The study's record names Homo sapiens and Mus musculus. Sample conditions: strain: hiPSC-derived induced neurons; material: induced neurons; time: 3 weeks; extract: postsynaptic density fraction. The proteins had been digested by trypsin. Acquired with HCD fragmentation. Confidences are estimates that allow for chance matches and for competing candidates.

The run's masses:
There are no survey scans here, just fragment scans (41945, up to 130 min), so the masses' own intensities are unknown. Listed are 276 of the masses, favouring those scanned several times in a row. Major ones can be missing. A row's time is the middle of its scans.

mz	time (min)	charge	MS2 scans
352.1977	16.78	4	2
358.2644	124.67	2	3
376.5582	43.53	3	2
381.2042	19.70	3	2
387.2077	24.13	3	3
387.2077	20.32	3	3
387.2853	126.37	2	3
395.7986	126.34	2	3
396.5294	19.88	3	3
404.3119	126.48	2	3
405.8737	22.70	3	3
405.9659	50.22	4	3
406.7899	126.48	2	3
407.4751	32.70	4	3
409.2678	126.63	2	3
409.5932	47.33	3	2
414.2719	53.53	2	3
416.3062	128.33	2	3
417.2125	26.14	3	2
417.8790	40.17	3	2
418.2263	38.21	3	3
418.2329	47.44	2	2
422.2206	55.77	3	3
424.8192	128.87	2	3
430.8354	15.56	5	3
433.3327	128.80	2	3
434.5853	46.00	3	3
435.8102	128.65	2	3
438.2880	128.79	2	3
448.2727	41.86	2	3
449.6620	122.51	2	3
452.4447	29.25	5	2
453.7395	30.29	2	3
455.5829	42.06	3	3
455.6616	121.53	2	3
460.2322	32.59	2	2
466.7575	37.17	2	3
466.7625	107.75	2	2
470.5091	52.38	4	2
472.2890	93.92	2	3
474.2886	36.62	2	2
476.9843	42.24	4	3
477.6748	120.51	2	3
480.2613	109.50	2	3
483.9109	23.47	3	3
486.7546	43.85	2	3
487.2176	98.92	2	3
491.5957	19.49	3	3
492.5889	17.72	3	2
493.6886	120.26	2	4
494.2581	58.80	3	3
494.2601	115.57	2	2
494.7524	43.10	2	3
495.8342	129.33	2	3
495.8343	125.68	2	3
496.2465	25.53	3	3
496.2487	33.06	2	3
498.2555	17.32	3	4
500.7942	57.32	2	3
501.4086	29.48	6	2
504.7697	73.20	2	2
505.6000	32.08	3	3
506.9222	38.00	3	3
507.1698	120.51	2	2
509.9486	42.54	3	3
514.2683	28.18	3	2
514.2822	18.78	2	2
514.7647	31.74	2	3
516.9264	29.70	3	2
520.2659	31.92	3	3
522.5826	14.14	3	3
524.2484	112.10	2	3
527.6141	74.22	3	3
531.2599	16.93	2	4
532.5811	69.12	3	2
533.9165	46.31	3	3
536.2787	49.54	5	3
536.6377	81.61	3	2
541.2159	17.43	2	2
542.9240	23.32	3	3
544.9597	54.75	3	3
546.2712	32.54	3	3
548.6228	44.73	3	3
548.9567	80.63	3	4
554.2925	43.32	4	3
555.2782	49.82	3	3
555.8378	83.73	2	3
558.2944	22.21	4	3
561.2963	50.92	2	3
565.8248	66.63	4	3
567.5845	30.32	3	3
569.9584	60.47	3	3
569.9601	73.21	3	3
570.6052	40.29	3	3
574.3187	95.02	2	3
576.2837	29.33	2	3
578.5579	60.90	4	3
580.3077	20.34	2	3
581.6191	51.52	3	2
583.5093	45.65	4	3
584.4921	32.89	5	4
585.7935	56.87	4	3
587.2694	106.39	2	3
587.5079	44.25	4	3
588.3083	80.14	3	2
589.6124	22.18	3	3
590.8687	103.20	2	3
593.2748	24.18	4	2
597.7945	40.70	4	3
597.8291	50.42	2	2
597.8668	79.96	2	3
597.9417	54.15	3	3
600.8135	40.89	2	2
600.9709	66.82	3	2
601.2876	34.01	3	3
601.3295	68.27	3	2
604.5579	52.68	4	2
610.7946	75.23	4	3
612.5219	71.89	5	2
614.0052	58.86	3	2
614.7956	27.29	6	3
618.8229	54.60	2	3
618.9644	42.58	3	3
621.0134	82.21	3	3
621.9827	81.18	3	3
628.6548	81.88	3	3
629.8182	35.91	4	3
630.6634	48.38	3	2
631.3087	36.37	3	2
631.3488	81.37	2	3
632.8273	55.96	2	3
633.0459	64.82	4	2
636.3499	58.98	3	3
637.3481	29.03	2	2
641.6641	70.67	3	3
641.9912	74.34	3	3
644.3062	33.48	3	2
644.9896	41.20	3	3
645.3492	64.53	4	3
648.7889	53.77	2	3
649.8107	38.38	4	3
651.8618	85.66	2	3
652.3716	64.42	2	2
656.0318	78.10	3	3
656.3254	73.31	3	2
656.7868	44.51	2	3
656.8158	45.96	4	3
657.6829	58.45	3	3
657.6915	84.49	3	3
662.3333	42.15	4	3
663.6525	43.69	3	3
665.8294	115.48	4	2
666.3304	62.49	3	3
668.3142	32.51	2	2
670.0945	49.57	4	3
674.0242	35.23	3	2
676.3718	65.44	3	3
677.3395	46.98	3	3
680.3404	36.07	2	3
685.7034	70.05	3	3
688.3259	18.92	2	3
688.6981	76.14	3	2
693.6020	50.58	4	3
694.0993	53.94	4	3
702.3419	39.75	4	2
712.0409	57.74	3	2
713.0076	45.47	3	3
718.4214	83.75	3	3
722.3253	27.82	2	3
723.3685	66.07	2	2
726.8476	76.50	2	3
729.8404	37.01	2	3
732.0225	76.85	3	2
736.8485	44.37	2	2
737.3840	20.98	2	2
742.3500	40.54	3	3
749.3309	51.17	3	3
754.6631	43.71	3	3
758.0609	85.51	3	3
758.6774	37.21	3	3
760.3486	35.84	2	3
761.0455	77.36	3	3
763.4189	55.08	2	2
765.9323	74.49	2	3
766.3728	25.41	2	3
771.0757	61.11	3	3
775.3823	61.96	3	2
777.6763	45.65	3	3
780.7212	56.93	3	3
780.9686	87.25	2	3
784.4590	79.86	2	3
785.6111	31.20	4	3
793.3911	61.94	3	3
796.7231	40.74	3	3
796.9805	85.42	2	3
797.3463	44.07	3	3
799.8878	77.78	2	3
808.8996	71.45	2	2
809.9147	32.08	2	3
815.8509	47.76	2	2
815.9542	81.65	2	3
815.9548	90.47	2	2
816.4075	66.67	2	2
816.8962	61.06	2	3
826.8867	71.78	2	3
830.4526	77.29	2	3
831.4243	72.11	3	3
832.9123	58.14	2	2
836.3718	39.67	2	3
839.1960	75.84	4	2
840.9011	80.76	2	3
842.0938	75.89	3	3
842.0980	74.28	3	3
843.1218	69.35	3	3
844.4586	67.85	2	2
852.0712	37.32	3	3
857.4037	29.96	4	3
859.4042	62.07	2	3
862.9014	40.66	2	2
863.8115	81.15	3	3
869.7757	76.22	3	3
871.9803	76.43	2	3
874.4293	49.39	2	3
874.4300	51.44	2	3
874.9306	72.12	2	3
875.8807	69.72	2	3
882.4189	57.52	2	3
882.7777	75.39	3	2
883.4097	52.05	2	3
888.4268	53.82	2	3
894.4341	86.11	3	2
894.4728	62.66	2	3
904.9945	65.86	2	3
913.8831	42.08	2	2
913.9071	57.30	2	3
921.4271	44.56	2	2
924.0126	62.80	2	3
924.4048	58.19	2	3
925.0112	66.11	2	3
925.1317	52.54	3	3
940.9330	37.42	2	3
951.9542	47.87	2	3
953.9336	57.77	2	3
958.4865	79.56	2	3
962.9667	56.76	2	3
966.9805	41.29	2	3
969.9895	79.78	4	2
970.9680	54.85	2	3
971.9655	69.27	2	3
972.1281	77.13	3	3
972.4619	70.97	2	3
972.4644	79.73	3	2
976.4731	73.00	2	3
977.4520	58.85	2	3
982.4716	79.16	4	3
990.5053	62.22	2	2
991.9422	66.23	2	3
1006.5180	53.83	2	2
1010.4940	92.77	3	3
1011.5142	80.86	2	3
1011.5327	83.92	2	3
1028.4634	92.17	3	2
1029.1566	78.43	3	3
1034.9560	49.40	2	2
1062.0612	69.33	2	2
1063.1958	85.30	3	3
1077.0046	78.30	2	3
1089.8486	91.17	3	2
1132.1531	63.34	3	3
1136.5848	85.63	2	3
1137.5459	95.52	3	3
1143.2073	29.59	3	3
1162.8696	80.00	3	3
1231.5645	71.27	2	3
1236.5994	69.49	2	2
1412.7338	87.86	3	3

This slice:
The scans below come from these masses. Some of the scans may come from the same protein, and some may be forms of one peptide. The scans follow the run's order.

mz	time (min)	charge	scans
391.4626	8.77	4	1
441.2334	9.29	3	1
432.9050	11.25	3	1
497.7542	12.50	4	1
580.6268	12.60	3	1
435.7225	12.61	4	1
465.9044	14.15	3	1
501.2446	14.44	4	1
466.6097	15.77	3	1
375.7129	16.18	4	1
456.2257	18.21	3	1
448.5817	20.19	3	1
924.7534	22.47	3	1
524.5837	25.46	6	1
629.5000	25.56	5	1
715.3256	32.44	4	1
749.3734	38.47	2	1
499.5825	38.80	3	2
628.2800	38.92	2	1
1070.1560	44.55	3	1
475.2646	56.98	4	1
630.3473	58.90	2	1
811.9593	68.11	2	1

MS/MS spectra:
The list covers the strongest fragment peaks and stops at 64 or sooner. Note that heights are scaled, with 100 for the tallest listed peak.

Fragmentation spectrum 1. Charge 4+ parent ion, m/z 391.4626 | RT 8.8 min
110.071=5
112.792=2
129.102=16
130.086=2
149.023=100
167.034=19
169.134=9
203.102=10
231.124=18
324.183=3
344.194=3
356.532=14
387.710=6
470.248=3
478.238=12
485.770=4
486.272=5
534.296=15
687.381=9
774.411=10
Ion assignments: y6 at 687.381 | y6^2 at 344.194 | y7 +S at 774.411 | y7^2 at 387.710 | y9^2 +PV at 485.770 | y9^3 at 324.183 | y10^2 +P at 534.296 | y10^3 at 356.532 | y1-H2O at 129.102 | y1-NH3 at 130.086 | b4-H2O at 478.238 | a2 at 203.102 | immonium H at 110.071 | y9^2 isotope at 486.272
Rank 1: TEKHPPVSPGRTEK - highly likely, 90%
Source protein: Ankyrin-2 (ANK2, Q01484)

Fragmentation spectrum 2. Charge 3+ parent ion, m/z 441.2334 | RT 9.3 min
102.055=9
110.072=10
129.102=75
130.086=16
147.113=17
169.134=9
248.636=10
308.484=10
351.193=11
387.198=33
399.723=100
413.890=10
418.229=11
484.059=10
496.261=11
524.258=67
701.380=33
Ion assignments: y1 +K at 147.113 | y4 +PSS at 418.229 | y7 +PVS at 701.380 | y7^2 at 351.193 | y8^2 +P at 399.723 | b3 +TER at 387.198 | b4 +H at 524.258 | y1-H2O at 129.102 | y1-NH3 at 130.086 | a4 at 496.261 | immonium E at 102.055 | immonium H at 110.072
Rank 1: TERHPPVSPSSK - highly likely, 90%
Source protein: Ankyrin-2 (ANK2, Q01484)

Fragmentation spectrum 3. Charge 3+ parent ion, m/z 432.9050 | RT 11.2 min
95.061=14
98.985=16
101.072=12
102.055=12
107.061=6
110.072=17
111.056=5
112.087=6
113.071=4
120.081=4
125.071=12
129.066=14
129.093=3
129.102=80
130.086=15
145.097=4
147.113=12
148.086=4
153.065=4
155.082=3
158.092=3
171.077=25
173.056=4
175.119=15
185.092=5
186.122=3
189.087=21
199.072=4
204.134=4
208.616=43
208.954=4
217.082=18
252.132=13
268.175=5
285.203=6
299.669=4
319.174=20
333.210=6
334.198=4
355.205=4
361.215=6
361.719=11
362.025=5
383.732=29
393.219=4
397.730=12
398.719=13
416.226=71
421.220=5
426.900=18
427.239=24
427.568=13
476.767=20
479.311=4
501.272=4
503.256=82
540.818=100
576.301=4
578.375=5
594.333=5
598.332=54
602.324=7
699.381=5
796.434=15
Ion assignments: y1 +R at 175.119 | y3 +SG at 319.174 | y4 +P at 416.226 | y4^2 at 208.616 | y5 +S at 503.256 | y5^2 at 252.132 | y6 +V at 602.324 | y7 +P at 699.381 | y8 +P at 796.434 | y8^2 at 398.719 | y9^2 +R at 476.767 | y10^2 +K at 540.818 | b2 +TD at 217.082 | b4 +KR at 501.272 | b5 +P at 598.332 | b5^2 at 299.669 | b7^2 +PV at 397.730 | y1-NH3 at 158.092 | b2-H2O at 199.072 | a2 at 189.087 | precursor-H2O^3 at 426.900 | int. SP at 185.092 | int. KR at 285.203 | int. KRPP at 479.311 | immonium R-NH3 at 112.087
Rank 1: TDKRPPVSPSGR - highly likely, 95%
Source protein: Ankyrin-2 (ANK2, Q01484)

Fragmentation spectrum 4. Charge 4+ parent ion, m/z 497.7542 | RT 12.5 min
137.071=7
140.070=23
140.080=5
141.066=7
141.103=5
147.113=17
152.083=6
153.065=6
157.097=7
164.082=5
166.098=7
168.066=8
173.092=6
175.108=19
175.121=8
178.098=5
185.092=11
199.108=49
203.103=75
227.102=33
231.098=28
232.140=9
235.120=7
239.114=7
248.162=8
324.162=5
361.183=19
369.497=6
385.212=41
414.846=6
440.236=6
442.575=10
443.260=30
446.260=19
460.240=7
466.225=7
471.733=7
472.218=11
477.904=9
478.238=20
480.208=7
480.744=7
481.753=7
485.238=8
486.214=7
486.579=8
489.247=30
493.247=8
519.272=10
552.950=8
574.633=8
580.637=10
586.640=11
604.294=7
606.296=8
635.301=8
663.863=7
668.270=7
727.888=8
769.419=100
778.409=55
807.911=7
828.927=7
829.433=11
Ion assignments: y1 +K at 147.113 | y2 +T at 248.162 | y3^2 +T at 175.108 | y4 +P at 446.260 | y11^3 at 442.575 | y12^2 +E at 727.888 | y13^2 +T at 778.409 | y13^3 at 519.272 | y14^2 +T at 828.927 | y14^3 at 552.950 | y15^3 +T at 586.640 | b2 +TE at 231.098 | a2 at 203.103 | precursor-H2O^4 at 493.247 | y14^2 isotope at 829.433
Rank 1: TETTTEIRSEKEHPTTK - almost certain, 99%
Source protein: Ankyrin-2 (ANK2, Q01484)

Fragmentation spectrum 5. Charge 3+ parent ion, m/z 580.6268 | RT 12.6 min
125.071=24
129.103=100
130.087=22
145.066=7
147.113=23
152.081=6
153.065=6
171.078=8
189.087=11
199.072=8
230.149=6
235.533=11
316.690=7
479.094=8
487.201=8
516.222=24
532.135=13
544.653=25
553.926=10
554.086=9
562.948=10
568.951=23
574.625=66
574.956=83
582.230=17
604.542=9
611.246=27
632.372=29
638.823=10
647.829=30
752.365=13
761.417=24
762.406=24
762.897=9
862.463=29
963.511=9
Ion assignments: y1 +K at 147.113 | y5 at 632.372 | y5^2 at 316.690 | y6 +E at 761.417 | y7 +T at 862.463 | y8 +T at 963.511 | y11^2 +TET at 647.829 | y13^2 +TK at 762.406 | y1-H2O at 129.103 | y1-NH3 at 130.087 | y11-H2O^2 at 638.823 | b2-H2O at 199.072 | a2 at 189.087 | precursor-H2O^3 at 574.625 | precursor-NH3^3 at 574.956 | int. TK at 230.149
Rank 1: ESTKTETTTEIRSEK - almost certain, 99%
Source protein: Ankyrin-2 (ANK2, Q01484)

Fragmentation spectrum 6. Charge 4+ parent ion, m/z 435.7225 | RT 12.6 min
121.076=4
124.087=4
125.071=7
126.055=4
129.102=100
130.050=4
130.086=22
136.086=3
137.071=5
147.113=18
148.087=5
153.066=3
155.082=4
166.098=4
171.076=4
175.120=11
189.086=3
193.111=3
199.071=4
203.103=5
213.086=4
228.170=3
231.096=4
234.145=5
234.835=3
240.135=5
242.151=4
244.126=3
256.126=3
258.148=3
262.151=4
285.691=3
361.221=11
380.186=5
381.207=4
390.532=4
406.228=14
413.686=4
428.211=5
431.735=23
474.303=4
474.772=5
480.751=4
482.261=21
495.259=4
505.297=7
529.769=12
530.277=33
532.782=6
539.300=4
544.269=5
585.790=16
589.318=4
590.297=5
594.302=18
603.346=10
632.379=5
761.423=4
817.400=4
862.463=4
The same neutral mass as scan 5, in a different charge state and at about the same time. Recurring here: scan 5's y1, y5, y6 and y7.
Ion assignments: y1 +K at 147.113 | y5 at 632.379 | y6 +E at 761.423 | y6^2 at 381.207 | y7 +T at 862.463 | y7^2 at 431.735 | y8^2 +T at 482.261 | y9^2 +T at 532.782 | y1-H2O at 129.102 | y1-NH3 at 130.086 | y2-H2O at 258.148 | b2-H2O at 199.071 | b4-H2O at 428.211 | b7-H2O^2 at 380.186 | a2 at 189.086
Rank 1: ESTKTETTTEIRSEK - highly likely, 90%
Source protein: Ankyrin-2 (ANK2, Q01484)

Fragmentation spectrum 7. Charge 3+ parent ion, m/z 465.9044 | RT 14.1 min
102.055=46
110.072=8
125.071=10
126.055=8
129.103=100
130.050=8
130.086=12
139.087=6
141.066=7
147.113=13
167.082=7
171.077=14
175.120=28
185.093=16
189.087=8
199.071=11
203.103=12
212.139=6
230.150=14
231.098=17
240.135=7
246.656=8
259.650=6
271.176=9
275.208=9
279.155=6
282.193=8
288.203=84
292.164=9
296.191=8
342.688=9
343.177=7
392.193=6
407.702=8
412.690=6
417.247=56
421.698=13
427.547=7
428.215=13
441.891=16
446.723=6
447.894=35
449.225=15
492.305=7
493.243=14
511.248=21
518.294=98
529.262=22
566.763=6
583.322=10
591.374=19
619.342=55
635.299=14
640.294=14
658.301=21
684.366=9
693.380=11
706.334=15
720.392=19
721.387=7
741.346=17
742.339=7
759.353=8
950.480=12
Compared with scan 5, this peptide measures about 344.17 Da lighter. Shifted by that mass: that scan's y5 to 288.203 (y2 here), y6 to 417.247 (y3 here), y7 to 518.294 (y4 here), y8 to 619.342 (y5 here).
Ion assignments: y1 +R at 175.120 | y2 +I at 288.203 | y3 +E at 417.247 | y4 +T at 518.294 | y4^2 at 259.650 | y5 +T at 619.342 | y6 +T at 720.392 | y8 +TE at 950.480 | y2-NH3 at 271.176 | b2-H2O at 199.071 | b4-H2O at 428.215 | b5-H2O at 529.262 | b6-H2O at 658.301 | b7-H2O at 759.353 | a1 at 102.055 | a2 at 189.087 | int. TT-H2O at 185.093 | int. TT at 203.103 | int. TK-H2O at 212.139 | int. TK at 230.150 | int. TE at 231.098
Rank 1: ESTKTETTTEIR - almost certain, 99%
Source protein: Ankyrin-2 (ANK2, Q01484)

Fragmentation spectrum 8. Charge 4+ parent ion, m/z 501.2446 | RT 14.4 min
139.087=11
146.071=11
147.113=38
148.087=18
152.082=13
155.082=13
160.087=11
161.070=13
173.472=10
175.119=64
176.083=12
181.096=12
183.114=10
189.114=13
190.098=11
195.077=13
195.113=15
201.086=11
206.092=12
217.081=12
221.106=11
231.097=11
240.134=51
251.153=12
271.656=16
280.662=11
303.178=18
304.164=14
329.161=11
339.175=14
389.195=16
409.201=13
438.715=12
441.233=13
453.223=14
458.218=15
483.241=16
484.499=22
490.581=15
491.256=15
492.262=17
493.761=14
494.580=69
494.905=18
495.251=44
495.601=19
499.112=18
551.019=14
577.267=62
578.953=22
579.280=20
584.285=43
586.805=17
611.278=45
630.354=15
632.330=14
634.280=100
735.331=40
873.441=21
Ion assignments: y1 +R at 175.119 | y2 +E at 304.164 | y5 +GSE at 577.267 | y6 +G at 634.280 | y7 +T at 735.331 | b2 +SE at 217.081 | b5 +KEH at 611.278 | b14^3 at 494.580
Rank 1: SEKEHPTTKDITGGSEER isolated at M+1 - highly likely, 90%
Source protein: Ankyrin-2 (ANK2, Q01484)

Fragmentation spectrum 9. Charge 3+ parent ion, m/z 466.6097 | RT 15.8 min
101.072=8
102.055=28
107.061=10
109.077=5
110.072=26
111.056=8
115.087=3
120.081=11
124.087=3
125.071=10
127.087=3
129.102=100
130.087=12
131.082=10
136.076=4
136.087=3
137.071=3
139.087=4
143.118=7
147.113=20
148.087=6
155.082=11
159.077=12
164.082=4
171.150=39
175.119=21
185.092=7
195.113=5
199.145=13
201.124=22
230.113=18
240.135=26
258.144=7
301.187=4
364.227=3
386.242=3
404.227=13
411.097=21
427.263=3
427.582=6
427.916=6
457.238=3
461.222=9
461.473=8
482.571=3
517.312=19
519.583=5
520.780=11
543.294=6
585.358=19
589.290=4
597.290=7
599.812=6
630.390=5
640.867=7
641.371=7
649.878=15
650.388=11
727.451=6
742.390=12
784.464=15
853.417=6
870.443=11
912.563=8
Ion assignments: y1 +R at 175.119 | y3 +TQ at 404.227 | y4 +L at 517.312 | y5 +I at 630.390 | y6 +P at 727.451 | y6^2 at 364.227 | y7 +G at 784.464 | y8 +K at 912.563 | y10^2 +KE at 585.358 | y11^2 +E at 649.878 | y11-H2O^2 at 640.867 | y11-NH3^2 at 641.371 | a2 at 201.124 | int. KEK at 386.242 | immonium Q at 101.072 | immonium E at 102.055
Rank 1: VEKEKGPILTQR - almost certain, 99%
Source protein: Ankyrin-2 (ANK2, Q01484)

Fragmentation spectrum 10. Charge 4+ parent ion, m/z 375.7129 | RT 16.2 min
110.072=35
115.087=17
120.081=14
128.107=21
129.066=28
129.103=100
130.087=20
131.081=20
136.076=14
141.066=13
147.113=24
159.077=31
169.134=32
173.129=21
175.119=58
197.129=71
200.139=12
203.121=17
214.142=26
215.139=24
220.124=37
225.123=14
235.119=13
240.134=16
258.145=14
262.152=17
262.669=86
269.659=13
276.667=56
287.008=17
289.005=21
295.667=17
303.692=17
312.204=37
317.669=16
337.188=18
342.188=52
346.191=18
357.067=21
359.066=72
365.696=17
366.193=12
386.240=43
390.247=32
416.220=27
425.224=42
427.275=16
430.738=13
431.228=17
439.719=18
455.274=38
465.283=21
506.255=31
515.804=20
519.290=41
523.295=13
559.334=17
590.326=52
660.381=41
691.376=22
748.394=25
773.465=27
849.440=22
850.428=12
Ion assignments: y1 +R at 175.119 | y3 +SK at 390.247 | y4 +E at 519.290 | y5 +A at 590.326 | y5^2 at 295.667 | y6 +T at 691.376 | y6^2 at 346.191 | y7 +G at 748.394 | y8 +T at 849.440 | y8^2 at 425.224 | b3 +GQR at 342.188 | b4 +L at 455.274 | b5^2 +P at 276.667 | y6-H2O^2 at 337.188 | y7-H2O^2 at 365.696 | y7-NH3^2 at 366.193 | y8-H2O^2 at 416.220 | a4 at 427.275 | int. VTG-H2O at 240.134 | int. VTG at 258.145
Rank 1: GQRLPVTGTAESKR - almost certain, 99%
Source protein: Ankyrin-2 (ANK2, Q01484)

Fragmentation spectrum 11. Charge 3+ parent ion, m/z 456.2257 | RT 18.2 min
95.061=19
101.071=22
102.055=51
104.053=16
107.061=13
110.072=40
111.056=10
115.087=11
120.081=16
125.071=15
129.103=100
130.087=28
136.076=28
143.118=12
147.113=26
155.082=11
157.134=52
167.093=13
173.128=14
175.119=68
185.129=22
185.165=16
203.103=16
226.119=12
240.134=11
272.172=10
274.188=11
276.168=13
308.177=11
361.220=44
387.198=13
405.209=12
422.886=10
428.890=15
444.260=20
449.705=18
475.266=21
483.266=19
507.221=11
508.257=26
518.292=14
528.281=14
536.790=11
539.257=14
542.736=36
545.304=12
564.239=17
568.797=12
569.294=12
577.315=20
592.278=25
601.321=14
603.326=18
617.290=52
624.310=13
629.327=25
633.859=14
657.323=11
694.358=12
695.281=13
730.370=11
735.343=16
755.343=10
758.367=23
Ion assignments: y1 +R at 175.119 | y2 +V at 274.188 | y3 +S at 361.220 | y4 +M(ox) at 508.257 | y9^2 at 568.797 | b3 +TER at 387.198 | b5 +IE at 629.327 | b6 +E at 758.367 | y4-CH4SO at 444.260 | y5-CH4SO at 545.304 | y5-NH3 at 592.278 | y9-CH4SO^2 at 536.790 | y10-H2O^2 at 624.310 | a2 at 203.103 | a6 at 730.370 | int. ERIE at 528.281 | immonium E at 102.055 | immonium M at 104.053 | y9^2 isotope at 569.294
Rank 1: TERIEETM(ox)SVR - almost certain, 99%
Source protein: Ankyrin-2 (ANK2, Q01484)
Apparently also in the isolation window: HPEAEMAQNSVR (3+), giving y4 at 475.266 | b5 at 564.239 | y5 at 603.326 | b6 at 695.281

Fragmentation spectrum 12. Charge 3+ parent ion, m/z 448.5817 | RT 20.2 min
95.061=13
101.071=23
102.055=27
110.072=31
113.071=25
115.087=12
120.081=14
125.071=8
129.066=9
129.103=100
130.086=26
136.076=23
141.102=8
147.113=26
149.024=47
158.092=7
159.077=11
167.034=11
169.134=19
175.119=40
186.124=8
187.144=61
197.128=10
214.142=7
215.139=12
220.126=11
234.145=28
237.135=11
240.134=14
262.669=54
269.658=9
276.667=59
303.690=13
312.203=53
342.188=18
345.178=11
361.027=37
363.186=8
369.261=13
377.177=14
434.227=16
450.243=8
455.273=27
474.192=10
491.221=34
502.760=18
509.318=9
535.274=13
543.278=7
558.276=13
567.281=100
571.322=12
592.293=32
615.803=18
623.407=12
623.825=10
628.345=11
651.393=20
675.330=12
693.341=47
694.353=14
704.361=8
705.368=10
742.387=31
Relative to scan 10, the neutral mass is about 156.10 Da lighter. Recurring here: scan 10's b3, b4 and b5^2. Shifted by that mass: scan 10's y3 to 234.145 (y2 here), y4 to 363.186 (y3 here), y5 to 434.227 (y4 here), y6 to 535.274 (y5 here), y7 to 592.293 (y6 here).
Ion assignments: y1 +K at 147.113 | y2 +S at 234.145 | y3 +E at 363.186 | y4 +A at 434.227 | y5 +T at 535.274 | y6 +G at 592.293 | y7 +T at 693.341 | b3 +GQR at 342.188 | b4 +L at 455.273 | b5^2 +P at 276.667 | b6 +V at 651.393 | y1-H2O at 129.103 | y1-NH3 at 130.086 | y3-H2O at 345.178 | y7-H2O at 675.330 | a2 at 158.092 | immonium Q at 101.071 | immonium E at 102.055
Rank 1: GQRLPVTGTAESK - almost certain, 99%
Source protein: Ankyrin-2 (ANK2, Q01484)
Apparently also in the isolation window: RLVSDGNINSDR (3+), giving y1 at 175.119 | b3 at 369.261 | y3 at 377.177 | y4 at 491.221 | b5 at 571.322 | b6 at 628.345 | b7 at 742.387

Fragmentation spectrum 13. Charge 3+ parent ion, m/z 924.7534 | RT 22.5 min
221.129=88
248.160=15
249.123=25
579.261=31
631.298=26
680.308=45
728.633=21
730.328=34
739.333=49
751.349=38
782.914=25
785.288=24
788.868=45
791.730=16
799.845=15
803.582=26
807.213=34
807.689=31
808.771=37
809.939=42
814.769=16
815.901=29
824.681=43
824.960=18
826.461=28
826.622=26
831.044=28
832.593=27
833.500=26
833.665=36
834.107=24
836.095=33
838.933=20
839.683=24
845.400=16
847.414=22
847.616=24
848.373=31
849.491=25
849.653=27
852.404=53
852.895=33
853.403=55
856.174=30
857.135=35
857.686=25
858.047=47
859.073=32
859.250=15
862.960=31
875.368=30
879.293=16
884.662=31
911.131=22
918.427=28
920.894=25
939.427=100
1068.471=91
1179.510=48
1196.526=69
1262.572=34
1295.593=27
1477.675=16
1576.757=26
Ion assignments: y2 +TK at 248.160 | y5 +SDE at 579.261 | y6 +T at 680.308 | y7 +A at 751.349 | y8 +T at 852.404 | y9 +S at 939.427 | y10 +E at 1068.471 | y11 +Q at 1196.526 | y12 +V at 1295.593 | y24^2 at 1262.572 | b2 +TF at 249.123 | b12^2 at 631.298 | b14 +SE at 1477.675 | b14^2 at 739.333 | b15^2 +V at 788.868 | b16^2 +Q at 852.895 | y11-NH3 at 1179.510 | b14-H2O^2 at 730.328 | a2 at 221.129 | b16^2 isotope at 853.403
Rank 1: TFGSSAHKTQTDSEVQESTATSDETK - highly likely, 90%
Source protein: Ankyrin-2 (ANK2, Q01484)

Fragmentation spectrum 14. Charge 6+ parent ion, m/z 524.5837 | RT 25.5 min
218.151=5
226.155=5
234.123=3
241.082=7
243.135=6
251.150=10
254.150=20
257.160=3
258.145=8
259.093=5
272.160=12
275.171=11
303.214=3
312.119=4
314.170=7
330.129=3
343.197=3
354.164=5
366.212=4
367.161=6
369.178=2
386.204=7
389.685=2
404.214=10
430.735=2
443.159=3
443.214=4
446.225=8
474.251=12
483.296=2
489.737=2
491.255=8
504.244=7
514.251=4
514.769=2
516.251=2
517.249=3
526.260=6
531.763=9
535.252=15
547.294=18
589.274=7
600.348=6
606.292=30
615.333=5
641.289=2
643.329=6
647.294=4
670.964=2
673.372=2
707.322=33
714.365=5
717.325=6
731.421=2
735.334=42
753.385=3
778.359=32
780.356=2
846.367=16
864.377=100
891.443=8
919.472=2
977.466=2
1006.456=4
Ion assignments: y2 +KR at 303.214 | y6 at 731.421 | y6^2 at 366.212 | y7^2 +E at 430.735 | y8^2 +S at 474.251 | y9^2 +D at 531.763 | y10^2 +D at 589.274 | y5-NH3 at 600.348 | b10-NH3^2 at 491.255
Rank 1: TTDVSTPKPAVIHEC(cam)AEEDDSENGEKKR - about even, 60%; alternatively none of these - about even, 40%
Source protein: Ankyrin-2 (ANK2, Q01484), if the peptide is right

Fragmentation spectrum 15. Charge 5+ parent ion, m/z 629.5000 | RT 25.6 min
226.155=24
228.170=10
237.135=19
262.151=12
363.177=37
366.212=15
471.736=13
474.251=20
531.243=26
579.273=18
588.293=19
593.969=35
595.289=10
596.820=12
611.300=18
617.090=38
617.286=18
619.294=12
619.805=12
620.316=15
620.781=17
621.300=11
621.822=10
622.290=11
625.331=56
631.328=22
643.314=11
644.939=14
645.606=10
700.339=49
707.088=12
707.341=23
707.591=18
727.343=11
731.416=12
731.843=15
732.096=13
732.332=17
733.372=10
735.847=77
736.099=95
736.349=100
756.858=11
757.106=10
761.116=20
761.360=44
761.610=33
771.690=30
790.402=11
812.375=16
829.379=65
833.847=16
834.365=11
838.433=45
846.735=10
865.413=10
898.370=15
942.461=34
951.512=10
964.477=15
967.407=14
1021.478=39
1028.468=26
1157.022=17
Ion assignments: y6 at 731.416 | y6^2 at 366.212 | y8^2 +SE at 474.251 | y14^2 at 833.847 | y15^2 +E at 898.370 | y16^3 +H at 644.939 | y20^2 at 1157.022 | y20^3 at 771.690 | y22^3 +PK at 846.735 | y25^3 +VST at 942.461
Rank 1: TTDVSTPKPAVIHEC(cam)AEEDDSENGEKKR isolated at M+1 - highly likely, 90%
Source protein: Ankyrin-2 (ANK2, Q01484)

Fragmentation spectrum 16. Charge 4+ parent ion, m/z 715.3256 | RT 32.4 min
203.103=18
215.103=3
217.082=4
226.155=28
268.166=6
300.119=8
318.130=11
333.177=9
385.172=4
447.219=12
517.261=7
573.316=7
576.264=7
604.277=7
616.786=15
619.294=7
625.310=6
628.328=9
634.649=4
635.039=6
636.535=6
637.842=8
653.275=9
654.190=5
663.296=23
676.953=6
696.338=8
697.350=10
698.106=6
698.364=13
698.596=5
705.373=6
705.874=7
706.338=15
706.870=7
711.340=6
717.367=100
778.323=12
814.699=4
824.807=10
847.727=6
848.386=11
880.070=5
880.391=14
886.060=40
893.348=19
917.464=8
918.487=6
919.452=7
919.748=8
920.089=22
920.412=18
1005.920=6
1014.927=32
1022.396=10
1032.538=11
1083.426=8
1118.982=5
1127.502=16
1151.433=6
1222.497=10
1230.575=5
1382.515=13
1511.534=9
Ion assignments: y3 +GEK at 333.177 | y4 +N at 447.219 | y5 +E at 576.264 | y6 +S at 663.296 | y7 +D at 778.323 | y8 +D at 893.348 | y9 +E at 1022.396 | y10 +E at 1151.433 | y12 +C(cam)A at 1382.515 | y13 +E at 1511.534 | y14^2 +H at 824.807 | y18^2 at 1014.927 | y18^3 at 676.953 | y20^2 +PK at 1127.502 | y22^3 +ST at 814.699 | y23^3 +V at 847.727 | y24^3 +D at 886.060 | y25^3 +T at 919.748 | b2 +TT at 203.103 | b3 +D at 318.130 | y18-H2O^2 at 1005.920 | y20-NH3^2 at 1118.982 | b3-H2O at 300.119 | int. PAV at 268.166 | y25^3 isotope at 920.089
Rank 1: TTDVSTPKPAVIHEC(cam)AEEDDSENGEK - almost certain, 99%
Source protein: Ankyrin-2 (ANK2, Q01484)

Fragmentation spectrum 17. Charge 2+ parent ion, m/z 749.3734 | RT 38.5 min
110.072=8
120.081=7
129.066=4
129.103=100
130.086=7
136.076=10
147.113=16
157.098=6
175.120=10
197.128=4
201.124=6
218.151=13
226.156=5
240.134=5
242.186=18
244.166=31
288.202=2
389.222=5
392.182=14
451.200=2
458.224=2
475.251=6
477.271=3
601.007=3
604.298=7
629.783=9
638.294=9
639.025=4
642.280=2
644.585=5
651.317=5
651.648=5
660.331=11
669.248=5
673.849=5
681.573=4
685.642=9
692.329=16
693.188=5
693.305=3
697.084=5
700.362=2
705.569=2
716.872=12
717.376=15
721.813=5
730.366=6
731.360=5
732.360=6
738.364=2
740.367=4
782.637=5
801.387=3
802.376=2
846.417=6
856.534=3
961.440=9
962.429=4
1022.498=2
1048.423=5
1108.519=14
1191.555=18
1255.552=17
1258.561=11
Ion assignments: y1 +K at 147.113 | y2 +A at 218.151 | y4 +QE at 475.251 | y5 +E at 604.298 | y6 +L at 717.376 | y7 +E at 846.417 | y8 +D at 961.440 | y9 +F at 1108.519 | y10 +M(ox) at 1255.552 | y11^2 +K at 692.329 | b2 +IK at 242.186 | b3 +M(ox) at 389.222 | b5 +FD at 651.317 | b8 +ELE at 1022.498 | y1-H2O at 129.103 | y1-NH3 at 130.086 | y2-NH3 at 201.124 | y4-NH3 at 458.224 | y10-CH4SO at 1191.555 | y11-CH4SO^2 at 660.331 | precursor-CH4SO^2 at 716.872 | immonium F at 120.081
Rank 1: IKM(ox)FDELEQEAK isolated at M+1 - almost certain, 99%
Source protein: Ankyrin-2 (ANK2, Q01484)

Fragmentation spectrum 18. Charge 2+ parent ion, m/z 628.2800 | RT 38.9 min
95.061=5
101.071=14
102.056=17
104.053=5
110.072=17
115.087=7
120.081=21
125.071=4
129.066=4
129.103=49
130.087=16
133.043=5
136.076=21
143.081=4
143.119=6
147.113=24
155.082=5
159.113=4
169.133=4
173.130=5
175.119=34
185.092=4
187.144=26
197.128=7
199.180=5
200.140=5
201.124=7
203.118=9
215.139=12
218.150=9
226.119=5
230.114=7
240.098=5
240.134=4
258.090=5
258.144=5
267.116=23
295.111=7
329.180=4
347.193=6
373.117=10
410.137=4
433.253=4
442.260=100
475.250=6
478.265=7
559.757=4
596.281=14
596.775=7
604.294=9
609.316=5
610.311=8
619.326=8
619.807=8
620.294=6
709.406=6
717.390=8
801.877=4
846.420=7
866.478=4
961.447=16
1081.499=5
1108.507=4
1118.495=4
Ion assignments: y1 +K at 147.113 | y2 +A at 218.150 | y3 +E at 347.193 | y4 +Q at 475.250 | y5 +E at 604.294 | y7 +EL at 846.420 | y8 +D at 961.447 | y9 +F at 1108.507 | b2 +M(ox)F at 295.111 | b3 +D at 410.137 | y1-H2O at 129.103 | y1-NH3 at 130.087 | y2-H2O at 200.140 | y2-NH3 at 201.124 | y3-H2O at 329.180 | a2 at 267.116 | precursor-CH4SO^2 at 596.281 | immonium Q at 101.071 | immonium E at 102.056 | immonium M at 104.053 | immonium F at 120.081
Rank 1: M(ox)FDELEQEAK - almost certain, 99%
Source protein: Ankyrin-2 (ANK2, Q01484)

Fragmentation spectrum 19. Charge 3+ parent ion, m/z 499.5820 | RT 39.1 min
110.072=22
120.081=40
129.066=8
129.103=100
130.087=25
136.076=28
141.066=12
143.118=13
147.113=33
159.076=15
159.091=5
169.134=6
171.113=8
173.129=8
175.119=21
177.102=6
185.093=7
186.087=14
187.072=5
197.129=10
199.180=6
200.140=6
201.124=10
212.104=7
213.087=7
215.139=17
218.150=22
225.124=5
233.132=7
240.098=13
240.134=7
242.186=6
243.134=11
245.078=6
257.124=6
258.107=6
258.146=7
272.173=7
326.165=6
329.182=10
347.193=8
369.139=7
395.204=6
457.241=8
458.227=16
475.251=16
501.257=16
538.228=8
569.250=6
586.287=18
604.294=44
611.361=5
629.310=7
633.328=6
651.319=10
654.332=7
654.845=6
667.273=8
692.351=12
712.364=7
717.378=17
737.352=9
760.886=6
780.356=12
Compared with scan 18, this peptide measures about 241.18 Da heavier. Shared peaks include scan 18's y1, y2, y3, y4 and y5. Shifted by that mass: scan 18's b3 to 651.319 (b5 here).
Ion assignments: y1 +K at 147.113 | y2 +A at 218.150 | y3 +E at 347.193 | y4 +Q at 475.251 | y5 +E at 604.294 | y6 +L at 717.378 | b2 +IK at 242.186 | b5 +M(ox)FD at 651.319 | b5^2 at 326.165 | b6 +E at 780.356 | y1-H2O at 129.103 | y1-NH3 at 130.087 | y2-H2O at 200.140 | y2-NH3 at 201.124 | y3-H2O at 329.182 | y4-H2O at 457.241 | y4-NH3 at 458.227 | y5-H2O at 586.287 | immonium F at 120.081
Rank 1: IKM(ox)FDELEQEAK - almost certain, 99%
Source protein: Ankyrin-2 (ANK2, Q01484)

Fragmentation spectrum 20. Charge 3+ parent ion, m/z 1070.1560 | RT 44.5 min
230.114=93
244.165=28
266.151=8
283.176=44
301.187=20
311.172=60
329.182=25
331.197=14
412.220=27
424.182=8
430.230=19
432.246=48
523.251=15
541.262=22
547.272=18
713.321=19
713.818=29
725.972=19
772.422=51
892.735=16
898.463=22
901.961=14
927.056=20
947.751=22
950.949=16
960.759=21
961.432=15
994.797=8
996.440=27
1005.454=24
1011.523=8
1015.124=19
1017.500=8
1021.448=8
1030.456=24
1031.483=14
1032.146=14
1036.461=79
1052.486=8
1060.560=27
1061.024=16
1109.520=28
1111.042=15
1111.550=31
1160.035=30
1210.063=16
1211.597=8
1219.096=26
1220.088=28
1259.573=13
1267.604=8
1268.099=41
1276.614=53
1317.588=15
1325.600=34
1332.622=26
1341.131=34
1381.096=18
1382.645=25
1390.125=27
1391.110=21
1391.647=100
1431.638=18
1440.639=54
Ion assignments: y2 +PK at 244.165 | y3 +S at 331.197 | y4 +T at 432.246 | y5 +D at 547.272 | y7 +PK at 772.422 | y9 +GS(ph) at 996.440 | y10 +L at 1109.520 | y17^2 at 950.949 | y21^2 at 1160.035 | y23^2 +SE at 1268.099 | y24^2 +D at 1325.600 | y25^2 +E at 1390.125 | y26^2 +T at 1440.639 | b3 +GAT at 230.114 | b4 +V at 329.182 | b5 +T at 430.230 | y9-H3PO4 at 898.463 | y17-H3PO4^2 at 901.961 | y21-H3PO4^2 at 1111.042 | y23-H3PO4^2 at 1219.096 | y23-NH3^2 at 1259.573 | y24-H3PO4^2 at 1276.614 | y25-H3PO4^2 at 1341.131 | y25-H2O^2 at 1381.096 | y26-H3PO4^2 at 1391.647 | y26-H2O^2 at 1431.638 | b4-H2O at 311.172 | b5-H2O at 412.220 | b6-H2O at 541.262 | a4 at 301.187 | y21-H3PO4^2 isotope at 1111.550
Rank 1: GATVTEDSETSTESFQKEATLGS(ph)PKDTSPK - highly likely, 90%
Source protein: Ankyrin-2 (ANK2, Q01484)

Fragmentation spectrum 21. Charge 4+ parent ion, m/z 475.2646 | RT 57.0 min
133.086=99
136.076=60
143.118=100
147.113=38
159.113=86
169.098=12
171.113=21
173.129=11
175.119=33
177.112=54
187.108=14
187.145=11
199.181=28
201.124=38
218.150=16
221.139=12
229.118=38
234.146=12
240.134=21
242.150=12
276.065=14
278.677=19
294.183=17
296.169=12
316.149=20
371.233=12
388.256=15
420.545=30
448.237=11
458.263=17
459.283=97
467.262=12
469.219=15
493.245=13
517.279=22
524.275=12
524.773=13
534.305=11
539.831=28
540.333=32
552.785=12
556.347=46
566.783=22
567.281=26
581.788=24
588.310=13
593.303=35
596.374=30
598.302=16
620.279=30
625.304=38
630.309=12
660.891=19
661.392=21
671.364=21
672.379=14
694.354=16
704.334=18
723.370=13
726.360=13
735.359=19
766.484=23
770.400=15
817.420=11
Ion assignments: y1 +K at 147.113 | y2 +A at 218.150 | y3^2 +V at 159.113 | y4 +A at 388.256 | y6 +PA at 556.347 | y6^2 at 278.677 | y8 +PL at 766.484 | b5 at 517.279 | b9^2 at 493.245 | b10^2 +F at 566.783 | b12^3 +PL at 448.237 | y2-NH3 at 201.124 | y4-NH3 at 371.233 | int. PAA at 240.134 | int. AGI at 242.150 | int. FPSH at 469.219 | b10^2 isotope at 567.281
Rank 1: M(ox)KAGIFPSHFPLPAAVAK - highly likely, 90%
Source protein: Ankyrin-2 (ANK2, Q01484)

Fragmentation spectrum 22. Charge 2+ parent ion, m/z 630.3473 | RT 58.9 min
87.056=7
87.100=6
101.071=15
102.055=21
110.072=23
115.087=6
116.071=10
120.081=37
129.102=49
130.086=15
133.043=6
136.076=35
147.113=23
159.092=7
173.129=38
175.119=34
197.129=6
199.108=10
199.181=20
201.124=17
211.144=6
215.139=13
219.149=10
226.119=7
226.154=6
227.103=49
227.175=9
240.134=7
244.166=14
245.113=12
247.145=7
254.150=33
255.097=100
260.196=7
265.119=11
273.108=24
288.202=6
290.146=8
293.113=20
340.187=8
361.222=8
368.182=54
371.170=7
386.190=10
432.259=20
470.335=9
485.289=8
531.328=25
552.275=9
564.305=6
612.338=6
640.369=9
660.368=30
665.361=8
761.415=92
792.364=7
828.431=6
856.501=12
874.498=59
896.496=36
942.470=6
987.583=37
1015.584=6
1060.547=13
Ion assignments: y1 +R at 175.119 | y3 +SV at 361.222 | y4 +A at 432.259 | y5 +V at 531.328 | y6 +E at 660.368 | y7 +T at 761.415 | y8 +L at 874.498 | y9 +L at 987.583 | b2 +(ac)-TE at 273.108 | b3 +L at 386.190 | b7 at 828.431 | y9-H2O^2 at 485.289 | b2-H2O at 255.097 | b3-H2O at 368.182 | a1 at 116.071 | a2 at 245.113 | int. LT-H2O at 197.129 | int. LL-CO at 199.181 | int. LT at 215.139 | int. LL at 227.175 | immonium E at 102.055
Rank 1: (ac)-TELLTEVASVR - more likely than not, 70%; alternatively none of these - less likely, 30%
Source protein: Ankyrin-2 (ANK2, Q01484), if the peptide is right

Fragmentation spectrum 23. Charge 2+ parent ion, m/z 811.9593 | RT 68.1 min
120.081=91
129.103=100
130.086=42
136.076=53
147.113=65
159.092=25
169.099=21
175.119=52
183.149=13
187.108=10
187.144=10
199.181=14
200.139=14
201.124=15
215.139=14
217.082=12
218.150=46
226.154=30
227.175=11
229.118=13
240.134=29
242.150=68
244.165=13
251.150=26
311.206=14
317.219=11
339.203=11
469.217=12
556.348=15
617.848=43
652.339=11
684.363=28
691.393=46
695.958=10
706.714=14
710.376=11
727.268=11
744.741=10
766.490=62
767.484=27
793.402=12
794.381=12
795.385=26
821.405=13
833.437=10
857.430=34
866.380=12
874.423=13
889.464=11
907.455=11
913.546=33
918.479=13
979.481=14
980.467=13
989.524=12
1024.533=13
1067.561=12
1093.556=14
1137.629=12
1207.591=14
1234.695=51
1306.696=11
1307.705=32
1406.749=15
Relative to scan 21, the neutral mass is about 275.13 Da lighter. The peaks in common include that scan's y1, y2, y6 and y8. Moved by the same mass: scan 21's b5 to 242.150 (b3 here).
Ion assignments: y1 +K at 147.113 | y2 +A at 218.150 | y3 +V at 317.219 | y6 +PAA at 556.348 | y8 +PL at 766.490 | y9 +F at 913.546 | y11 +SH at 1137.629 | y12 +P at 1234.695 | y12^2 at 617.848 | y13^2 +F at 691.393 | b3 +AGI at 242.150 | b7 at 710.376 | b8 +F at 857.430 | b10 +PL at 1067.561 | b13 +PAA at 1306.696 | y1-H2O at 129.103 | y1-NH3 at 130.086 | y2-H2O at 200.139 | y2-NH3 at 201.124 | int. PA at 169.099 | int. PAA at 240.134 | int. PAAV at 339.203 | int. FPSH at 469.217 | immonium F at 120.081
Rank 1: AGIFPSHFPLPAAVAK - almost certain, 99%
Source protein: Ankyrin-2 (ANK2, Q01484)

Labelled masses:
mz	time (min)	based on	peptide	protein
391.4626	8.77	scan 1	TEKHPPVSPGRTEK	ANK2
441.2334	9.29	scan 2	TERHPPVSPSSK	ANK2
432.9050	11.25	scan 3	TDKRPPVSPSGR	ANK2
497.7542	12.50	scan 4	TETTTEIRSEKEHPTTK	ANK2
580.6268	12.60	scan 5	ESTKTETTTEIRSEK	ANK2
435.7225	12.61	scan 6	ESTKTETTTEIRSEK	ANK2
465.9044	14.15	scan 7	ESTKTETTTEIR	ANK2
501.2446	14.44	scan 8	SEKEHPTTKDITGGSEER isolated at M+1	ANK2
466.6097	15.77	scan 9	VEKEKGPILTQR	ANK2
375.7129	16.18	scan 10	GQRLPVTGTAESKR	ANK2
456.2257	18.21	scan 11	TERIEETM(ox)SVR	ANK2
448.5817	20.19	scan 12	GQRLPVTGTAESK	ANK2
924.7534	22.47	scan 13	TFGSSAHKTQTDSEVQESTATSDETK	ANK2
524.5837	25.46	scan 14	TTDVSTPKPAVIHEC(cam)AEEDDSENGEKKR (uncertain)	ANK2, if the peptide is right
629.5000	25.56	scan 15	TTDVSTPKPAVIHEC(cam)AEEDDSENGEKKR isolated at M+1	ANK2
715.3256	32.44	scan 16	TTDVSTPKPAVIHEC(cam)AEEDDSENGEK	ANK2
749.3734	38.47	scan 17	IKM(ox)FDELEQEAK isolated at M+1	ANK2
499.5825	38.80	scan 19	IKM(ox)FDELEQEAK	ANK2
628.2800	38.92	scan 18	M(ox)FDELEQEAK	ANK2
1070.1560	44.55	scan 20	GATVTEDSETSTESFQKEATLGS(ph)PKDTSPK	ANK2
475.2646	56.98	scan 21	M(ox)KAGIFPSHFPLPAAVAK	ANK2
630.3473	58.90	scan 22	(ac)-TELLTEVASVR (uncertain)	ANK2, if the peptide is right
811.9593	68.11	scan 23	AGIFPSHFPLPAAVAK	ANK2

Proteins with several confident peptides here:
- Scans 1, 2, 3, 4, 5, 6, 7, 8, 9, 10, 11, 12, 13, 15, 16, 17, 18, 19, 20, 21 and 23: 19 peptides of Ankyrin-2 (ANK2, Q01484). These scans cover residues 1839-1850, 1910-1935, 1981-1991, 2029-2040, 2053-2066, 2263-2322, 2355-2380, 2478-2495, 2554-2581 and 2595-2606 of its 3957 residues. Scans 14 and 22 may belong here too.